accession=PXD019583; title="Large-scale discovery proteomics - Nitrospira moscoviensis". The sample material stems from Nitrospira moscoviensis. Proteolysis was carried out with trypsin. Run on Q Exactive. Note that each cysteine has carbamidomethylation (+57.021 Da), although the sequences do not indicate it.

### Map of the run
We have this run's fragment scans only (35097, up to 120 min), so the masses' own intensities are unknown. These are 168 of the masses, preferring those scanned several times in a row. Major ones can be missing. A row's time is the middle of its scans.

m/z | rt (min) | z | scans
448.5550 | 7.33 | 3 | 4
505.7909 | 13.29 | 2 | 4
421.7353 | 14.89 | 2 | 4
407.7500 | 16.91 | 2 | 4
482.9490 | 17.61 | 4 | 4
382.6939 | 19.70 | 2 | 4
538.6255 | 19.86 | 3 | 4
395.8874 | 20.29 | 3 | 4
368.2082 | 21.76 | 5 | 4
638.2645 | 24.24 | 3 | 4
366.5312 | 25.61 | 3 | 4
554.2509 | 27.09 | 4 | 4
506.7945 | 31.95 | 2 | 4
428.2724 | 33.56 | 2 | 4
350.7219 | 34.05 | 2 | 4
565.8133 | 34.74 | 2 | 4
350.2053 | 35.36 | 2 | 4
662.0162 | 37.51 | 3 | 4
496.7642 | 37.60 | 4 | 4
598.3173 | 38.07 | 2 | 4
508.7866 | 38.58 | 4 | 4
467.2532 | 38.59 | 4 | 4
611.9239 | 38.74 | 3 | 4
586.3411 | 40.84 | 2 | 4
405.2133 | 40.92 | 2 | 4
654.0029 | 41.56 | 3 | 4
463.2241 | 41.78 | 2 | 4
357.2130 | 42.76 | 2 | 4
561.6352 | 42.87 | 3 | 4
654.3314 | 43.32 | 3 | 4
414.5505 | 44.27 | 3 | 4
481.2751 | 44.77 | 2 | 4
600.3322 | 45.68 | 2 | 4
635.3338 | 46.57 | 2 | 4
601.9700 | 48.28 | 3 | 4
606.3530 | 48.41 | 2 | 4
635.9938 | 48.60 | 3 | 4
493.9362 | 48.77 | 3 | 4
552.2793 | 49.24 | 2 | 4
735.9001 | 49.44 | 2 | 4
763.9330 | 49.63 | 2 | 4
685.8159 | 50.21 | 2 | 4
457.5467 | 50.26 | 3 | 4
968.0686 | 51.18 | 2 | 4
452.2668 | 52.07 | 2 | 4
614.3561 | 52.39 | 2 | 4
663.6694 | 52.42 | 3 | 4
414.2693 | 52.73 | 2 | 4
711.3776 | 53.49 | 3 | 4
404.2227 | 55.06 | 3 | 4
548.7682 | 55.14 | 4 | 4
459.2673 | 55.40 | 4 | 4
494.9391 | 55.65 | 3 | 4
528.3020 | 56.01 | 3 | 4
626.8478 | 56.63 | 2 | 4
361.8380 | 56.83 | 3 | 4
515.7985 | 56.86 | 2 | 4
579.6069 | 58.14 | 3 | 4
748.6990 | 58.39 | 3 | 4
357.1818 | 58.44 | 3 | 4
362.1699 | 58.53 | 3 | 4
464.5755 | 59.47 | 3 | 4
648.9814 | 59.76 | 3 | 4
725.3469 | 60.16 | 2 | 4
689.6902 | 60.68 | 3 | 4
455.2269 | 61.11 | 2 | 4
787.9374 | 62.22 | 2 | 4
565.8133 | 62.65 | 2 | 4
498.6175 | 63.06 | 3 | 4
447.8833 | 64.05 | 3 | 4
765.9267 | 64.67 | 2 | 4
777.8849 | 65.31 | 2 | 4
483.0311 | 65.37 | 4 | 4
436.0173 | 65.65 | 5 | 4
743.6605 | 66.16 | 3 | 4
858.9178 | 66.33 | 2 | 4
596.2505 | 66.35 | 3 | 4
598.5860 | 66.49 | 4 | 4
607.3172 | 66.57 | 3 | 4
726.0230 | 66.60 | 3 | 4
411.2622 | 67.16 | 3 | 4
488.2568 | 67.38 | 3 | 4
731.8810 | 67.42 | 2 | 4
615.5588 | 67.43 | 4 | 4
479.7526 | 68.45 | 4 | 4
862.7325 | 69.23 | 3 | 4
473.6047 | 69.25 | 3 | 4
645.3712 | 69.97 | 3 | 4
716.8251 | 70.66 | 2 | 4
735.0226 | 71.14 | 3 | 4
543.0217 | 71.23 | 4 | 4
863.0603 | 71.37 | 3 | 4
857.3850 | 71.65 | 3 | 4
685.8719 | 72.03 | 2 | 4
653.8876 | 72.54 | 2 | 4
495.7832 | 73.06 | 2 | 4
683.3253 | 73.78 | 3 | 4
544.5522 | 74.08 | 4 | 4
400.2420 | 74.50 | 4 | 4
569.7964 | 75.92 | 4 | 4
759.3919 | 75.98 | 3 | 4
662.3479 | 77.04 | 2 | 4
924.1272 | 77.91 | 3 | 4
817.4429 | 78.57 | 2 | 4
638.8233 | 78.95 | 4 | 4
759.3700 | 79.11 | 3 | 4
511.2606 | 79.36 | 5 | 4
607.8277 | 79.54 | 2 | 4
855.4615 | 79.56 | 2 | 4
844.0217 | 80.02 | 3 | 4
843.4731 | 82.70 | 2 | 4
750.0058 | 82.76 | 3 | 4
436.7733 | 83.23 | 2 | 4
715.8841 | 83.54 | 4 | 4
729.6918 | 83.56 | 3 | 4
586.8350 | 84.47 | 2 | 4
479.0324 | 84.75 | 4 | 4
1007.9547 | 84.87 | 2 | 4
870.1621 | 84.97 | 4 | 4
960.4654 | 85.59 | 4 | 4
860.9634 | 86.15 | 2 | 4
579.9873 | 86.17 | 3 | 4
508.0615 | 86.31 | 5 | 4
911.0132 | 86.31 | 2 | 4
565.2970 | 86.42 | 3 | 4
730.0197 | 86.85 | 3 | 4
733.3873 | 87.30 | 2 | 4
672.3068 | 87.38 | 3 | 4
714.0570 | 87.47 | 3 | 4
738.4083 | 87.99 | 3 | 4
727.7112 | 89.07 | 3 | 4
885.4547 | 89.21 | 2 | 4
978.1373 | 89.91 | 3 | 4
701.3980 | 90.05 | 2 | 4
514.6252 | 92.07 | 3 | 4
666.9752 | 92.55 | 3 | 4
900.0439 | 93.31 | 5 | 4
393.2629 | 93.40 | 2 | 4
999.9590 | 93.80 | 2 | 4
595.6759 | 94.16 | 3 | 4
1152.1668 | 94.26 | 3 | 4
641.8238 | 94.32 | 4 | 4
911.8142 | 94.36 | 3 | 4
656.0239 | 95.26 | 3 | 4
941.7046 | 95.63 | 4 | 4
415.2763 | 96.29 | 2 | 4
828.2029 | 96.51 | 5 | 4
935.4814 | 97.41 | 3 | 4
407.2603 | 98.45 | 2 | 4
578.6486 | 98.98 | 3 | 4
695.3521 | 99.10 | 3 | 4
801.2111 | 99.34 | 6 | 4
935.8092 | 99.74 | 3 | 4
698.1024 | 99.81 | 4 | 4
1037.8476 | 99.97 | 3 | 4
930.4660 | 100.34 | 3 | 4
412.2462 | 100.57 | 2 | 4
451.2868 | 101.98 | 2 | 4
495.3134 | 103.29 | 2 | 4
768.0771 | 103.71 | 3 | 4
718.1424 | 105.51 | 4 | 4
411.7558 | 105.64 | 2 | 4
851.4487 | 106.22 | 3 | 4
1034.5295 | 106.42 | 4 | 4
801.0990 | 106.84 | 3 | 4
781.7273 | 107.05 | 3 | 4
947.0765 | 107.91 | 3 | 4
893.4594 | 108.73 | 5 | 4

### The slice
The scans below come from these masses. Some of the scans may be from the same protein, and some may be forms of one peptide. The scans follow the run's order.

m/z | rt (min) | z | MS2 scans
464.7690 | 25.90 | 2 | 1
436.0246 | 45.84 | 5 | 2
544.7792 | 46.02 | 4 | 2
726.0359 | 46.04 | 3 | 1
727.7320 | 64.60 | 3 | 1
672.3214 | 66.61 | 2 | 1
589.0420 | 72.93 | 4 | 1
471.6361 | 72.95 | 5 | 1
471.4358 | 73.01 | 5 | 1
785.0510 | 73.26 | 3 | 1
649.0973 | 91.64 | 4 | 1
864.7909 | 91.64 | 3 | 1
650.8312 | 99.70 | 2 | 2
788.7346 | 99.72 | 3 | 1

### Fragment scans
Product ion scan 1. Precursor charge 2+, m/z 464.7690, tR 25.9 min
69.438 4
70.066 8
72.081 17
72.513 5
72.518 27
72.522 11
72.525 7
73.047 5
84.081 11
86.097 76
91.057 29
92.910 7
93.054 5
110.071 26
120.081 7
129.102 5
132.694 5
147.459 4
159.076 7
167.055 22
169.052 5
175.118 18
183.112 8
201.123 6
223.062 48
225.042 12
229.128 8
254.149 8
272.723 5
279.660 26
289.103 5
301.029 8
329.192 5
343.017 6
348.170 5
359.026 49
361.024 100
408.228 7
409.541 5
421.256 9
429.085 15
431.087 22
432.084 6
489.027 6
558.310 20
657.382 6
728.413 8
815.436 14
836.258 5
Fragment matches:
ion	m/z
y1 +R	175.118
y3 +FV	421.256
y4 +H	558.310
y4^2	279.660
y5 +V	657.382
y5^2	329.192
y6 +A	728.413
y7 +S	815.436
y7^2	408.228
b2 +IS	201.123
b2-H2O	183.112
b3-H2O	254.149
imm. V	72.081
imm. L/I	86.097
imm. H	110.071
imm. F	120.081
Match: ISAVHFVR
Probability: 99%
Protein: DUF3501 domain-containing protein (NITMOv2_4339, A0A0K2GIE2)

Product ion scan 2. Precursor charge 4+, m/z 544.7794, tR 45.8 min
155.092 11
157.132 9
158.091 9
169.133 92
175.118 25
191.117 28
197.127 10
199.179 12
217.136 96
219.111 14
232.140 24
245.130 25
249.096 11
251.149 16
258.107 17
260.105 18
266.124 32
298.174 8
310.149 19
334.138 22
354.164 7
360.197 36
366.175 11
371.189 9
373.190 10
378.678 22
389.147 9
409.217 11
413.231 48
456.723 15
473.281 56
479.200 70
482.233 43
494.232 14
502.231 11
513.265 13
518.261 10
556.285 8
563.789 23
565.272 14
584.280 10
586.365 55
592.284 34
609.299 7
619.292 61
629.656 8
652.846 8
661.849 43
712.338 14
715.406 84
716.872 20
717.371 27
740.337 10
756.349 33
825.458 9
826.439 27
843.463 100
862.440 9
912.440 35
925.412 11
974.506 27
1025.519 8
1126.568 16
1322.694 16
Fragment matches:
ion	m/z
y1 +R	175.118
y4 +GSY	482.233
y5 +H	619.292
y5^2	310.149
y6 +H	756.349
y6^2	378.678
y8 +GV	912.440
y8^2	456.723
y9 +L	1025.519
y9^2	513.265
y10 +T	1126.568
y10^2	563.789
y11^3 +V	409.217
y12 +P	1322.694
y12^2	661.849
y17^3	629.656
y1-NH3	158.091
y13-H2O^2	716.872
y13-NH3^2	717.371
int. PVT	298.174
int. FAD	334.138
int. DLH	366.175
int. DLHQ	494.232
Match: AAFADLHQPVTLGVHHGSYR
Probability: 99%
Protein: DUF3501 domain-containing protein (NITMOv2_4339, A0A0K2GIE2)

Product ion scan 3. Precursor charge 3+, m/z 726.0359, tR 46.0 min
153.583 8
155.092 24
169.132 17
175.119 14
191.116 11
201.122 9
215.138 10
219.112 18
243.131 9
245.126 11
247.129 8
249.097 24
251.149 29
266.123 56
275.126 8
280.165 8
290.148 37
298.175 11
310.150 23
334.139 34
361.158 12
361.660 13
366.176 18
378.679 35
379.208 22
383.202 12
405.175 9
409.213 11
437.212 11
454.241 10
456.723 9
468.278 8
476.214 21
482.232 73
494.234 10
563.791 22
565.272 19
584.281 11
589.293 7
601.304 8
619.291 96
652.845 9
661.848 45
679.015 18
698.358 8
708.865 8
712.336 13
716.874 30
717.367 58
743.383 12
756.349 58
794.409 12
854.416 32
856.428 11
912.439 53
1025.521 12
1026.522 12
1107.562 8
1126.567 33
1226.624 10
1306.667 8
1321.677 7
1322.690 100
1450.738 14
The same neutral mass as scan 2, in a different charge state and at about the same time. Recurring here: scan 2's y6^2, y8, y8^2, y9, y10, y10^2, y12 and y12^2.
Fragment matches:
ion	m/z
y1 +R	175.119
y4 +GSY	482.232
y5 +H	619.291
y5^2	310.150
y6 +H	756.349
y6^2	378.679
y8 +GV	912.439
y8^2	456.723
y9 +L	1025.521
y10 +T	1126.567
y10^2	563.791
y12 +PV	1322.690
y12^2	661.848
y13 +Q	1450.738
y14^2 +H	794.409
b3 +AAF	290.148
b5 +AD	476.214
b6 +L	589.293
b8 +HQ	854.416
b13	1321.677
y12-H2O^2	652.845
y13-H2O^2	716.874
y13-NH3^2	717.367
int. AF-CO	191.116
int. VT	201.122
int. TL	215.138
int. AF	219.112
int. HH-CO	247.129
int. LH	251.149
int. HQ	266.123
int. HH	275.126
int. PVT-H2O	280.165
int. PVT	298.175
int. FAD	334.139
int. DLH	366.176
int. LHQ	379.208
int. AFAD	405.175
int. ADLH	437.212
int. PVTLG	468.278
int. DLHQ	494.234
y9 M+1	1026.522
Match: AAFADLHQPVTLGVHHGSYR
Probability: 98%
Protein: DUF3501 domain-containing protein (NITMOv2_4339, A0A0K2GIE2)

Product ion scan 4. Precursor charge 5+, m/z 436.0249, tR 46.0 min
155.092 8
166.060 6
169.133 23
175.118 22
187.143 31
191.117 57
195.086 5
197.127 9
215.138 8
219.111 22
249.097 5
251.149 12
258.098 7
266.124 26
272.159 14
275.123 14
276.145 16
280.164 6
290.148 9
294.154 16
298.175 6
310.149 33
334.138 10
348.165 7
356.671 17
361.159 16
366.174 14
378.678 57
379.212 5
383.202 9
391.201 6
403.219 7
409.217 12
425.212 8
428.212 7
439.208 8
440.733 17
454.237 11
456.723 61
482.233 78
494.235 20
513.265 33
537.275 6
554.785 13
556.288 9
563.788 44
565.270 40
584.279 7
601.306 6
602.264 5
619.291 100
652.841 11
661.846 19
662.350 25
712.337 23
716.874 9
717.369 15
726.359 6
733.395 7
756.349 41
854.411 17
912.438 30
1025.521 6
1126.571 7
Same neutral mass as scan 2, at another charge and at about the same time. The peaks in common include scan 2's y8, y8^2, y9, y9^2, y10, y10^2, y11^3 and y12^2.
Fragment matches:
ion	m/z
y1 +R	175.118
y3 +SY	425.212
y4 +G	482.233
y5 +H	619.291
y5^2	310.149
y6 +H	756.349
y6^2	378.678
y7^2 +V	428.212
y8 +G	912.438
y8^2	456.723
y9 +L	1025.521
y9^2	513.265
y10 +T	1126.571
y10^2	563.788
y11^3 +V	409.217
y12^2 +P	661.846
b3 +AAF	290.148
b7	726.359
b8 +Q	854.411
y5-NH3	602.264
y10-H2O^2	554.785
y13-H2O^2	716.874
y13-NH3^2	717.369
int. PV-CO	169.133
int. TL-CO	187.143
int. AF-CO	191.117
int. HG	195.086
int. PV	197.127
int. TL	215.138
int. AF	219.111
int. LH	251.149
int. HQ	266.124
int. TLG	272.159
int. HH	275.123
int. PVT-H2O	280.164
int. GVH	294.154
int. PVT	298.175
int. FAD	334.138
int. DLH	366.174
int. DLHQ	494.235
y12^2 M+1	662.350
Match: AAFADLHQPVTLGVHHGSYR
Probability: 99%
Protein: DUF3501 domain-containing protein (NITMOv2_4339, A0A0K2GIE2)

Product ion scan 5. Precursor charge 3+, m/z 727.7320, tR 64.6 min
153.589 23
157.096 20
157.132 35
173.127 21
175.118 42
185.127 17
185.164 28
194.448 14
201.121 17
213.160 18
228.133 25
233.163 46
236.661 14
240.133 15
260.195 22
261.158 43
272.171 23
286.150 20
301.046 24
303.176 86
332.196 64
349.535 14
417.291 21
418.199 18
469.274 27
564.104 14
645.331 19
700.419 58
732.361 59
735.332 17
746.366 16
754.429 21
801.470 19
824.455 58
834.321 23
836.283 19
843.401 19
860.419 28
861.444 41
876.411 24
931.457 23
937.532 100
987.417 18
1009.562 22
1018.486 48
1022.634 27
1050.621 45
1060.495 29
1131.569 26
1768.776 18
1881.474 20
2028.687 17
Fragment matches:
ion	m/z
y1 +R	175.118
y2 +Q	303.176
y3 +D	418.199
y5 +QV	645.331
y6 +S	732.361
y7 +Q	860.419
y8 +A	931.457
y9 +S	1018.486
y10 +L	1131.569
b2 +ER	286.150
b7	824.455
b8 +L	937.532
b8^2	469.274
b9 +I	1050.621
y7-NH3	843.401
a9	1022.634
int. LS-CO	173.127
int. LS	201.121
int. VQ	228.133
Match: ERVQTPILILSAQSQVDQR
Probability: 99%
Protein: DNA-binding response regulator in two-component regulatory system with CusS (cusR, A0A0K2G6T7)

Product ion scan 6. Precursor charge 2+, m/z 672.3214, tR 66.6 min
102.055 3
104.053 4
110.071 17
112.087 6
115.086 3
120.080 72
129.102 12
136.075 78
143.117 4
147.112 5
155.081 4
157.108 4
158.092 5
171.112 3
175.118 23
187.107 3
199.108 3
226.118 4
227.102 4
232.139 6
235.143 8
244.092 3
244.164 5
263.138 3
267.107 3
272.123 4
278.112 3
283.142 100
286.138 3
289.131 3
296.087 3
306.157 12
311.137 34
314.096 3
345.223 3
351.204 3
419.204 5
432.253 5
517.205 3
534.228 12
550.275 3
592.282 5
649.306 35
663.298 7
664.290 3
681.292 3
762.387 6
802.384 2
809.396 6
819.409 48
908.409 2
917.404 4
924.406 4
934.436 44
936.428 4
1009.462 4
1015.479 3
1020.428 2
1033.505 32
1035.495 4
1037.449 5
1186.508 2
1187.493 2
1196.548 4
Fragment matches:
ion	m/z
y1 +R	175.118
y2 +G	232.139
y3 +L	345.223
y4 +S	432.253
y5 +C	592.282
y6 +G	649.306
y7 +L	762.387
y8 +G	819.409
y9 +D	934.436
y10 +V	1033.505
b2 +FY	311.137
y1-H2O	157.108
y1-NH3	158.092
y8-NH3	802.384
y9-NH3	917.404
a2	283.142
int. GL-CO	143.117
int. GL	171.112
int. YV-CO	235.143
int. YV	263.138
int. VDG	272.123
int. DGL	286.138
imm. R-NH3	112.087
imm. F	120.080
imm. Y	136.075
Match: FYVDGLGCSLGR
Probability: 99%
Protein: Putative Glyoxalase (NITMOv2_4632, A0A0K2GJ78)
Likely co-fragmented peptide: RFDDFLNEMR/2 at m/z 671.81, with y2 306.157, b3 419.204, b4 534.228, b5 681.292, y6 809.396, y9 1186.508

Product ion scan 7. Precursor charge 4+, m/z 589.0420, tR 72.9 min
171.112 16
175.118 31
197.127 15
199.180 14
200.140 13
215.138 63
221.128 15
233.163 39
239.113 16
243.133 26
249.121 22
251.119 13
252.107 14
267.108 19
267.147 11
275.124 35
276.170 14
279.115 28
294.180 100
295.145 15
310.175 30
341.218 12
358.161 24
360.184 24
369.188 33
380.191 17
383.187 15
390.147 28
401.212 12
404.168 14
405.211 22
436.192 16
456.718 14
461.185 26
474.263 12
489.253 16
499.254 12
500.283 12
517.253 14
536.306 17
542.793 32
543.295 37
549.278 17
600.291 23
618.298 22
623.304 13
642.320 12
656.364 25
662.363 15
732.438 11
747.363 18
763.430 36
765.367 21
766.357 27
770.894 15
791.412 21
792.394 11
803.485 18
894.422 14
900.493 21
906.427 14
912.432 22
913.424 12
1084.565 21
Fragment matches:
ion	m/z
y2 +FK	294.180
y4 +LE	536.306
y6 +NL	763.430
y7 +H	900.493
y9 +PS	1084.565
y9^2	542.793
y18^3	747.363
b2 +IE	243.133
b3 +H	380.191
b4 +H	517.253
b5 +T	618.298
b6 +F	765.367
b6^2	383.187
b7 +F	912.432
b7^2	456.718
y2-H2O	276.170
y3-H2O	405.211
b5-H2O	600.291
b7-H2O	894.422
a2	215.138
a4	489.253
int. NLL	341.218
int. LED	358.161
int. EHH	404.168
int. PSHN	436.192
int. PSHNL	549.278
int. PSHNLL	662.363
y9^2 M+1	543.295
Match: IEHHTFFLEDPSHNLLEFK
Probability: 99%
Protein: Putative Glyoxalase (NITMOv2_4632, A0A0K2GJ78)

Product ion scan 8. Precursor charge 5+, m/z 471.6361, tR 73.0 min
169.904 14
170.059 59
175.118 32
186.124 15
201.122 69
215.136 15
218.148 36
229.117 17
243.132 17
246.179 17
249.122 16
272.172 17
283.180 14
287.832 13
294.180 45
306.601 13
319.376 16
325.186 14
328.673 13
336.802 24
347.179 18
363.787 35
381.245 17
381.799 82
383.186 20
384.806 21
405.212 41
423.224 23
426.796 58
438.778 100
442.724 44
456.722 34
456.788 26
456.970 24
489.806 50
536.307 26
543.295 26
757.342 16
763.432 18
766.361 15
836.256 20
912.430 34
Fragment matches:
ion	m/z
y2 +FK	294.180
y3 +E	423.224
y4 +L	536.307
y6 +NL	763.432
b2 +IE	243.132
b6^2	383.186
b7 +F	912.430
b7^2	456.722
y3-H2O	405.212
a2	215.136
Match: IEHHTFFLEDPSHNLLEFK as its M+1 isotope
Probability: 90%
Protein: Putative Glyoxalase (NITMOv2_4632, A0A0K2GJ78)

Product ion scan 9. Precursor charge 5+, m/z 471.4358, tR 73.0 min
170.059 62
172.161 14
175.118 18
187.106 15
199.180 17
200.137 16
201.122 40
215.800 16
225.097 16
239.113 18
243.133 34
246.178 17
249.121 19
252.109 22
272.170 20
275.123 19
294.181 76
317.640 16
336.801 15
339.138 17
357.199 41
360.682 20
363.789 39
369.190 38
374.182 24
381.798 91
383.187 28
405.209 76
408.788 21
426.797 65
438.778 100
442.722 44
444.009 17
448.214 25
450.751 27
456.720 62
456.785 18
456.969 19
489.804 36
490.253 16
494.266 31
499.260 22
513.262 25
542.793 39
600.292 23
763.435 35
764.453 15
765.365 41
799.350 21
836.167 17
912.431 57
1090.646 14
Same neutral mass as scan 7, in a different charge state and at about the same time. Recurring here: scan 7's b2, b6, b6^2, b7, b7^2, y2, y6 and y9^2.
Fragment matches:
ion	m/z
y2 +FK	294.181
y6	763.435
y7^2 +H	450.751
y8^2 +S	494.266
y9^2 +P	542.793
b2 +IE	243.133
b6	765.365
b6^2	383.187
b7 +F	912.431
b7^2	456.720
b8^2 +L	513.262
y3-H2O	405.209
b5-H2O	600.292
b6-H2O^2	374.182
int. SHN	339.138
Match: IEHHTFFLEDPSHNLLEFK
Probability: 99%
Protein: Putative Glyoxalase (NITMOv2_4632, A0A0K2GJ78)

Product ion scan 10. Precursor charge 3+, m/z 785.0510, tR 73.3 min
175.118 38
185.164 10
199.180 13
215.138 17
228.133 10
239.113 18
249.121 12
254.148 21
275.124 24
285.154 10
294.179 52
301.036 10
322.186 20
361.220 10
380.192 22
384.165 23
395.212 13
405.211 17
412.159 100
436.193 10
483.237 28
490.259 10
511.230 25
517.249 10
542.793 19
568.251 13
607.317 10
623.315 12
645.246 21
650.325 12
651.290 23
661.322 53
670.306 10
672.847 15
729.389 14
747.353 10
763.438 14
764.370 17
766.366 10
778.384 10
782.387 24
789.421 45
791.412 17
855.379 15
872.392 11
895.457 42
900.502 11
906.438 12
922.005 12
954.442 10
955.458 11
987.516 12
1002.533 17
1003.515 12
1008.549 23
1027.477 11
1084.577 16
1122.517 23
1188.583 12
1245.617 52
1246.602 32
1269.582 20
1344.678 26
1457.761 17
The same neutral mass as scan 7, in a different charge state and at about the same time. The peaks in common include scan 7's b3, b4, y2, y6, y7, y9 and y9^2.
Fragment matches:
ion	m/z
y2 +FK	294.179
y6	763.438
y7 +H	900.502
y8 +S	987.516
y9 +P	1084.577
y9^2	542.793
b3 +IEH	380.192
b4 +H	517.249
b10	1269.582
y3-H2O	405.211
b6-H2O	747.353
a2	215.138
Match: IEHHTFFLEDPSHNLLEFK
Probability: 90%
Protein: Putative Glyoxalase (NITMOv2_4632, A0A0K2GJ78)

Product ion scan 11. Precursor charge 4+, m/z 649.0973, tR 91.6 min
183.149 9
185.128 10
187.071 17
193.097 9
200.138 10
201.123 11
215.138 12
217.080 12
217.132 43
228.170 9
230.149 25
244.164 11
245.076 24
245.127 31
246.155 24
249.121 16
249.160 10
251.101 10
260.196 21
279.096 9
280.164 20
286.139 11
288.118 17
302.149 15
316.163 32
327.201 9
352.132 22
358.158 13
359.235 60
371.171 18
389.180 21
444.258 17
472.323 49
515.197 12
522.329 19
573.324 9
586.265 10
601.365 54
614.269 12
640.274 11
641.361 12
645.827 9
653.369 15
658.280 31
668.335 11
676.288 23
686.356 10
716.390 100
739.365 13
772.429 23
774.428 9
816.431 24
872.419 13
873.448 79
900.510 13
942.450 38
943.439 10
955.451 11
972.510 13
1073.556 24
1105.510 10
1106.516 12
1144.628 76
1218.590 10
Fragment matches:
ion	m/z
y2 +AR	246.155
y3 +L	359.235
y4 +L	472.323
y5 +E	601.365
y6 +D	716.390
y8 +AI	900.510
y10 +PF	1144.628
b2 +VK	228.170
b7	641.361
b10 +ADD	942.450
b11 +Y	1105.510
b12 +L	1218.590
b17-NH3^2	873.448
int. GLD	286.139
int. PFA	316.163
int. TKP	327.201
int. IDE	358.158
int. KPFA	444.258
b11 M+1	1106.516
Match: VKGLDAGADDYLTKPFAIDELLAR as its M+2 isotope
Probability: 99%
Protein: DNA-binding response regulator in two-component regulatory system with CusS (cusR, A0A0K2G6T7)

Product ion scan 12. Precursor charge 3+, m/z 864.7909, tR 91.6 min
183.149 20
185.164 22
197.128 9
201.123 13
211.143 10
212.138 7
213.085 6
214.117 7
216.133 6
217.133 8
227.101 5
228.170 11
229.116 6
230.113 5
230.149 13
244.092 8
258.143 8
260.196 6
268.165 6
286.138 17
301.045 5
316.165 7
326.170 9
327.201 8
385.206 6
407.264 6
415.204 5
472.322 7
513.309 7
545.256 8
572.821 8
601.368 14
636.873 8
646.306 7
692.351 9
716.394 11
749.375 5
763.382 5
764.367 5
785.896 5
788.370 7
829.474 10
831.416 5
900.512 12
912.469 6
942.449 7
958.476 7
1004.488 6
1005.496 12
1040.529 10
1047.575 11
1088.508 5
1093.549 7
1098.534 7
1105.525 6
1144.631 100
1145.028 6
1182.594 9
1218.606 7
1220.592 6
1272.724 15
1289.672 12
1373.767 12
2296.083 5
Fragment matches:
ion	m/z
y4	472.322
y5 +E	601.368
y6 +D	716.394
y7 +I	829.474
y8 +A	900.512
y9 +F	1047.575
y10 +P	1144.631
y10^2	572.821
y11 +K	1272.724
y11^2	636.873
y12 +T	1373.767
y22^2	1182.594
b2 +VK	228.170
b5 +GLD	513.309
b10	942.449
b11 +Y	1105.525
b12 +L	1218.606
b2-NH3	211.143
b3-NH3	268.165
b11-NH3	1088.508
int. LD-CO	201.123
int. TK-H2O	212.138
int. LD	229.116
int. TK	230.149
int. DAG	244.092
int. GLD	286.138
int. PFA	316.165
int. TKP	327.201
Match: VKGLDAGADDYLTKPFAIDELLAR as its M+1 isotope
Probability: 99%
Protein: DNA-binding response regulator in two-component regulatory system with CusS (cusR, A0A0K2G6T7)

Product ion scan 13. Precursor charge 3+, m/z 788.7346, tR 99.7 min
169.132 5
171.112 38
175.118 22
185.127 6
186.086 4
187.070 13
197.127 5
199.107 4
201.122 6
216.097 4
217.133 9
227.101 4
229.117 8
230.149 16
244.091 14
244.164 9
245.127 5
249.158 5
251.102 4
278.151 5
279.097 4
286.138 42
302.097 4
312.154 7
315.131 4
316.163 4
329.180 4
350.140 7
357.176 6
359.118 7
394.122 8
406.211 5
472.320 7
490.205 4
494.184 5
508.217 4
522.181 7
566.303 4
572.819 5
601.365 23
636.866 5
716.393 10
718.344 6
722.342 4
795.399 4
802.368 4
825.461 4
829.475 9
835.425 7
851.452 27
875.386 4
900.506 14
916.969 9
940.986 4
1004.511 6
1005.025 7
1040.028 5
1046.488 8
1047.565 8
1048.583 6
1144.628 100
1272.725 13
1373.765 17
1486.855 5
Fragment matches:
ion	m/z
y1 +R	175.118
y4 +LLA	472.320
y5 +E	601.365
y6 +D	716.393
y7 +I	829.475
y8 +A	900.506
y9 +F	1047.565
y10 +P	1144.628
y10^2	572.819
y11 +K	1272.725
y11^2	636.866
y12 +T	1373.765
y13 +L	1486.855
y14^2 +Y	825.461
y18^2	1004.511
y19^2 +A	1040.028
b2 +GL	171.112
b3 +D	286.138
b4 +A	357.176
a4	329.180
int. AI	185.127
int. DA	187.070
int. LD-CO	201.122
int. PF-CO	217.133
int. LD	229.117
int. TK	230.149
int. DAG	244.091
int. PF	245.127
int. DY-CO	251.102
int. DY	279.097
int. ADD	302.097
int. DAGA	315.131
int. PFA	316.163
int. GADD	359.118
int. DDY	394.122
Match: GLDAGADDYLTKPFAIDELLAR
Probability: 99%
Protein: DNA-binding response regulator in two-component regulatory system with CusS (cusR, A0A0K2G6T7)

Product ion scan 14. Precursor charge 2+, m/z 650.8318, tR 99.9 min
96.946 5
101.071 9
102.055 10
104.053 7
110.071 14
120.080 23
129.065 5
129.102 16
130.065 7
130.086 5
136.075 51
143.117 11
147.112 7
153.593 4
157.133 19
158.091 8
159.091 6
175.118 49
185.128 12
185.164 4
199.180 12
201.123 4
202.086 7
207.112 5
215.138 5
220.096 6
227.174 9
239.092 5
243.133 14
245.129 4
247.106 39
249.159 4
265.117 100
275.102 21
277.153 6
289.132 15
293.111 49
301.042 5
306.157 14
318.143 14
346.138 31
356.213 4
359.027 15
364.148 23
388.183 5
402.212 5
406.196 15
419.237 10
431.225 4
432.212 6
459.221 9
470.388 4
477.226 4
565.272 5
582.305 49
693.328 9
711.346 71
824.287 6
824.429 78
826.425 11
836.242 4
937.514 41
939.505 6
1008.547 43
Fragment matches:
ion	m/z
y1 +R	175.118
y2 +M	306.157
y3 +L	419.237
y4 +Y	582.305
y5 +E	711.346
y6 +L	824.429
y7 +L	937.514
y8 +A	1008.547
b2 +EY	293.111
b3 +A	364.148
b4 +L	477.226
y1-NH3	158.091
y2-NH3	289.132
y3-NH3	402.212
y4-NH3	565.272
y5-H2O	693.328
b2-H2O	275.102
b3-H2O	346.138
b4-H2O	459.221
a1	102.055
a2	265.117
int. AL-CO	157.133
int. AL	185.128
int. LL-CO	199.180
int. LE-CO	215.138
int. LL	227.174
int. LE	243.133
int. LM	245.129
int. YL-CO	249.159
int. YL	277.153
int. LLE	356.213
int. LEY-H2O	388.183
int. LEY	406.196
imm. M	104.053
imm. Y	136.075
Match: EYALLEYLMR
Probability: 99%
Protein: DNA-binding response regulator in two-component regulatory system with CusS (cusR, A0A0K2G6T7)

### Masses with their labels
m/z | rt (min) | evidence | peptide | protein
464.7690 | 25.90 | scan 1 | ISAVHFVR | DUF3501 domain-containing protein (A0A0K2GIE2)
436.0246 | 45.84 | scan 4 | AAFADLHQPVTLGVHHGSYR | DUF3501 domain-containing protein (A0A0K2GIE2)
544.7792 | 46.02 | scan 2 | AAFADLHQPVTLGVHHGSYR | DUF3501 domain-containing protein (A0A0K2GIE2)
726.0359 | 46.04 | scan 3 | AAFADLHQPVTLGVHHGSYR | DUF3501 domain-containing protein (A0A0K2GIE2)
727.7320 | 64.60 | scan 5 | ERVQTPILILSAQSQVDQR | cusR
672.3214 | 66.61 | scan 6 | FYVDGLGCSLGR | Putative Glyoxalase (A0A0K2GJ78)
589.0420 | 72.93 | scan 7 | IEHHTFFLEDPSHNLLEFK | Putative Glyoxalase (A0A0K2GJ78)
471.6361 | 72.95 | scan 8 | IEHHTFFLEDPSHNLLEFK as its M+1 isotope | Putative Glyoxalase (A0A0K2GJ78)
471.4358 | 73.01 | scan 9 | IEHHTFFLEDPSHNLLEFK | Putative Glyoxalase (A0A0K2GJ78)
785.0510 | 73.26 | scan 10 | IEHHTFFLEDPSHNLLEFK | Putative Glyoxalase (A0A0K2GJ78)
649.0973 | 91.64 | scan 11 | VKGLDAGADDYLTKPFAIDELLAR as its M+2 isotope | cusR
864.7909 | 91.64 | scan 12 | VKGLDAGADDYLTKPFAIDELLAR as its M+1 isotope | cusR
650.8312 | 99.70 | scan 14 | EYALLEYLMR | cusR
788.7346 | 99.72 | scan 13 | GLDAGADDYLTKPFAIDELLAR | cusR

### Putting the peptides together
- Scans 1, 2, 3 and 4: 2 peptides of DUF3501 domain-containing protein (NITMOv2_4339, A0A0K2GIE2). These scans cover residues 140-147 and 156-175 of its 196 residues.
- Scans 5, 11, 12, 13 and 14: 4 peptides of DNA-binding response regulator in two-component regulatory system with CusS (cusR, A0A0K2G6T7). These scans cover residues 69-111 and 154-163 of its 223 residues.
- Scans 6, 7, 8, 9 and 10: 2 peptides of Putative Glyoxalase (NITMOv2_4632, A0A0K2GJ78). These scans cover residues 21-32 and 103-121 of its 144 residues.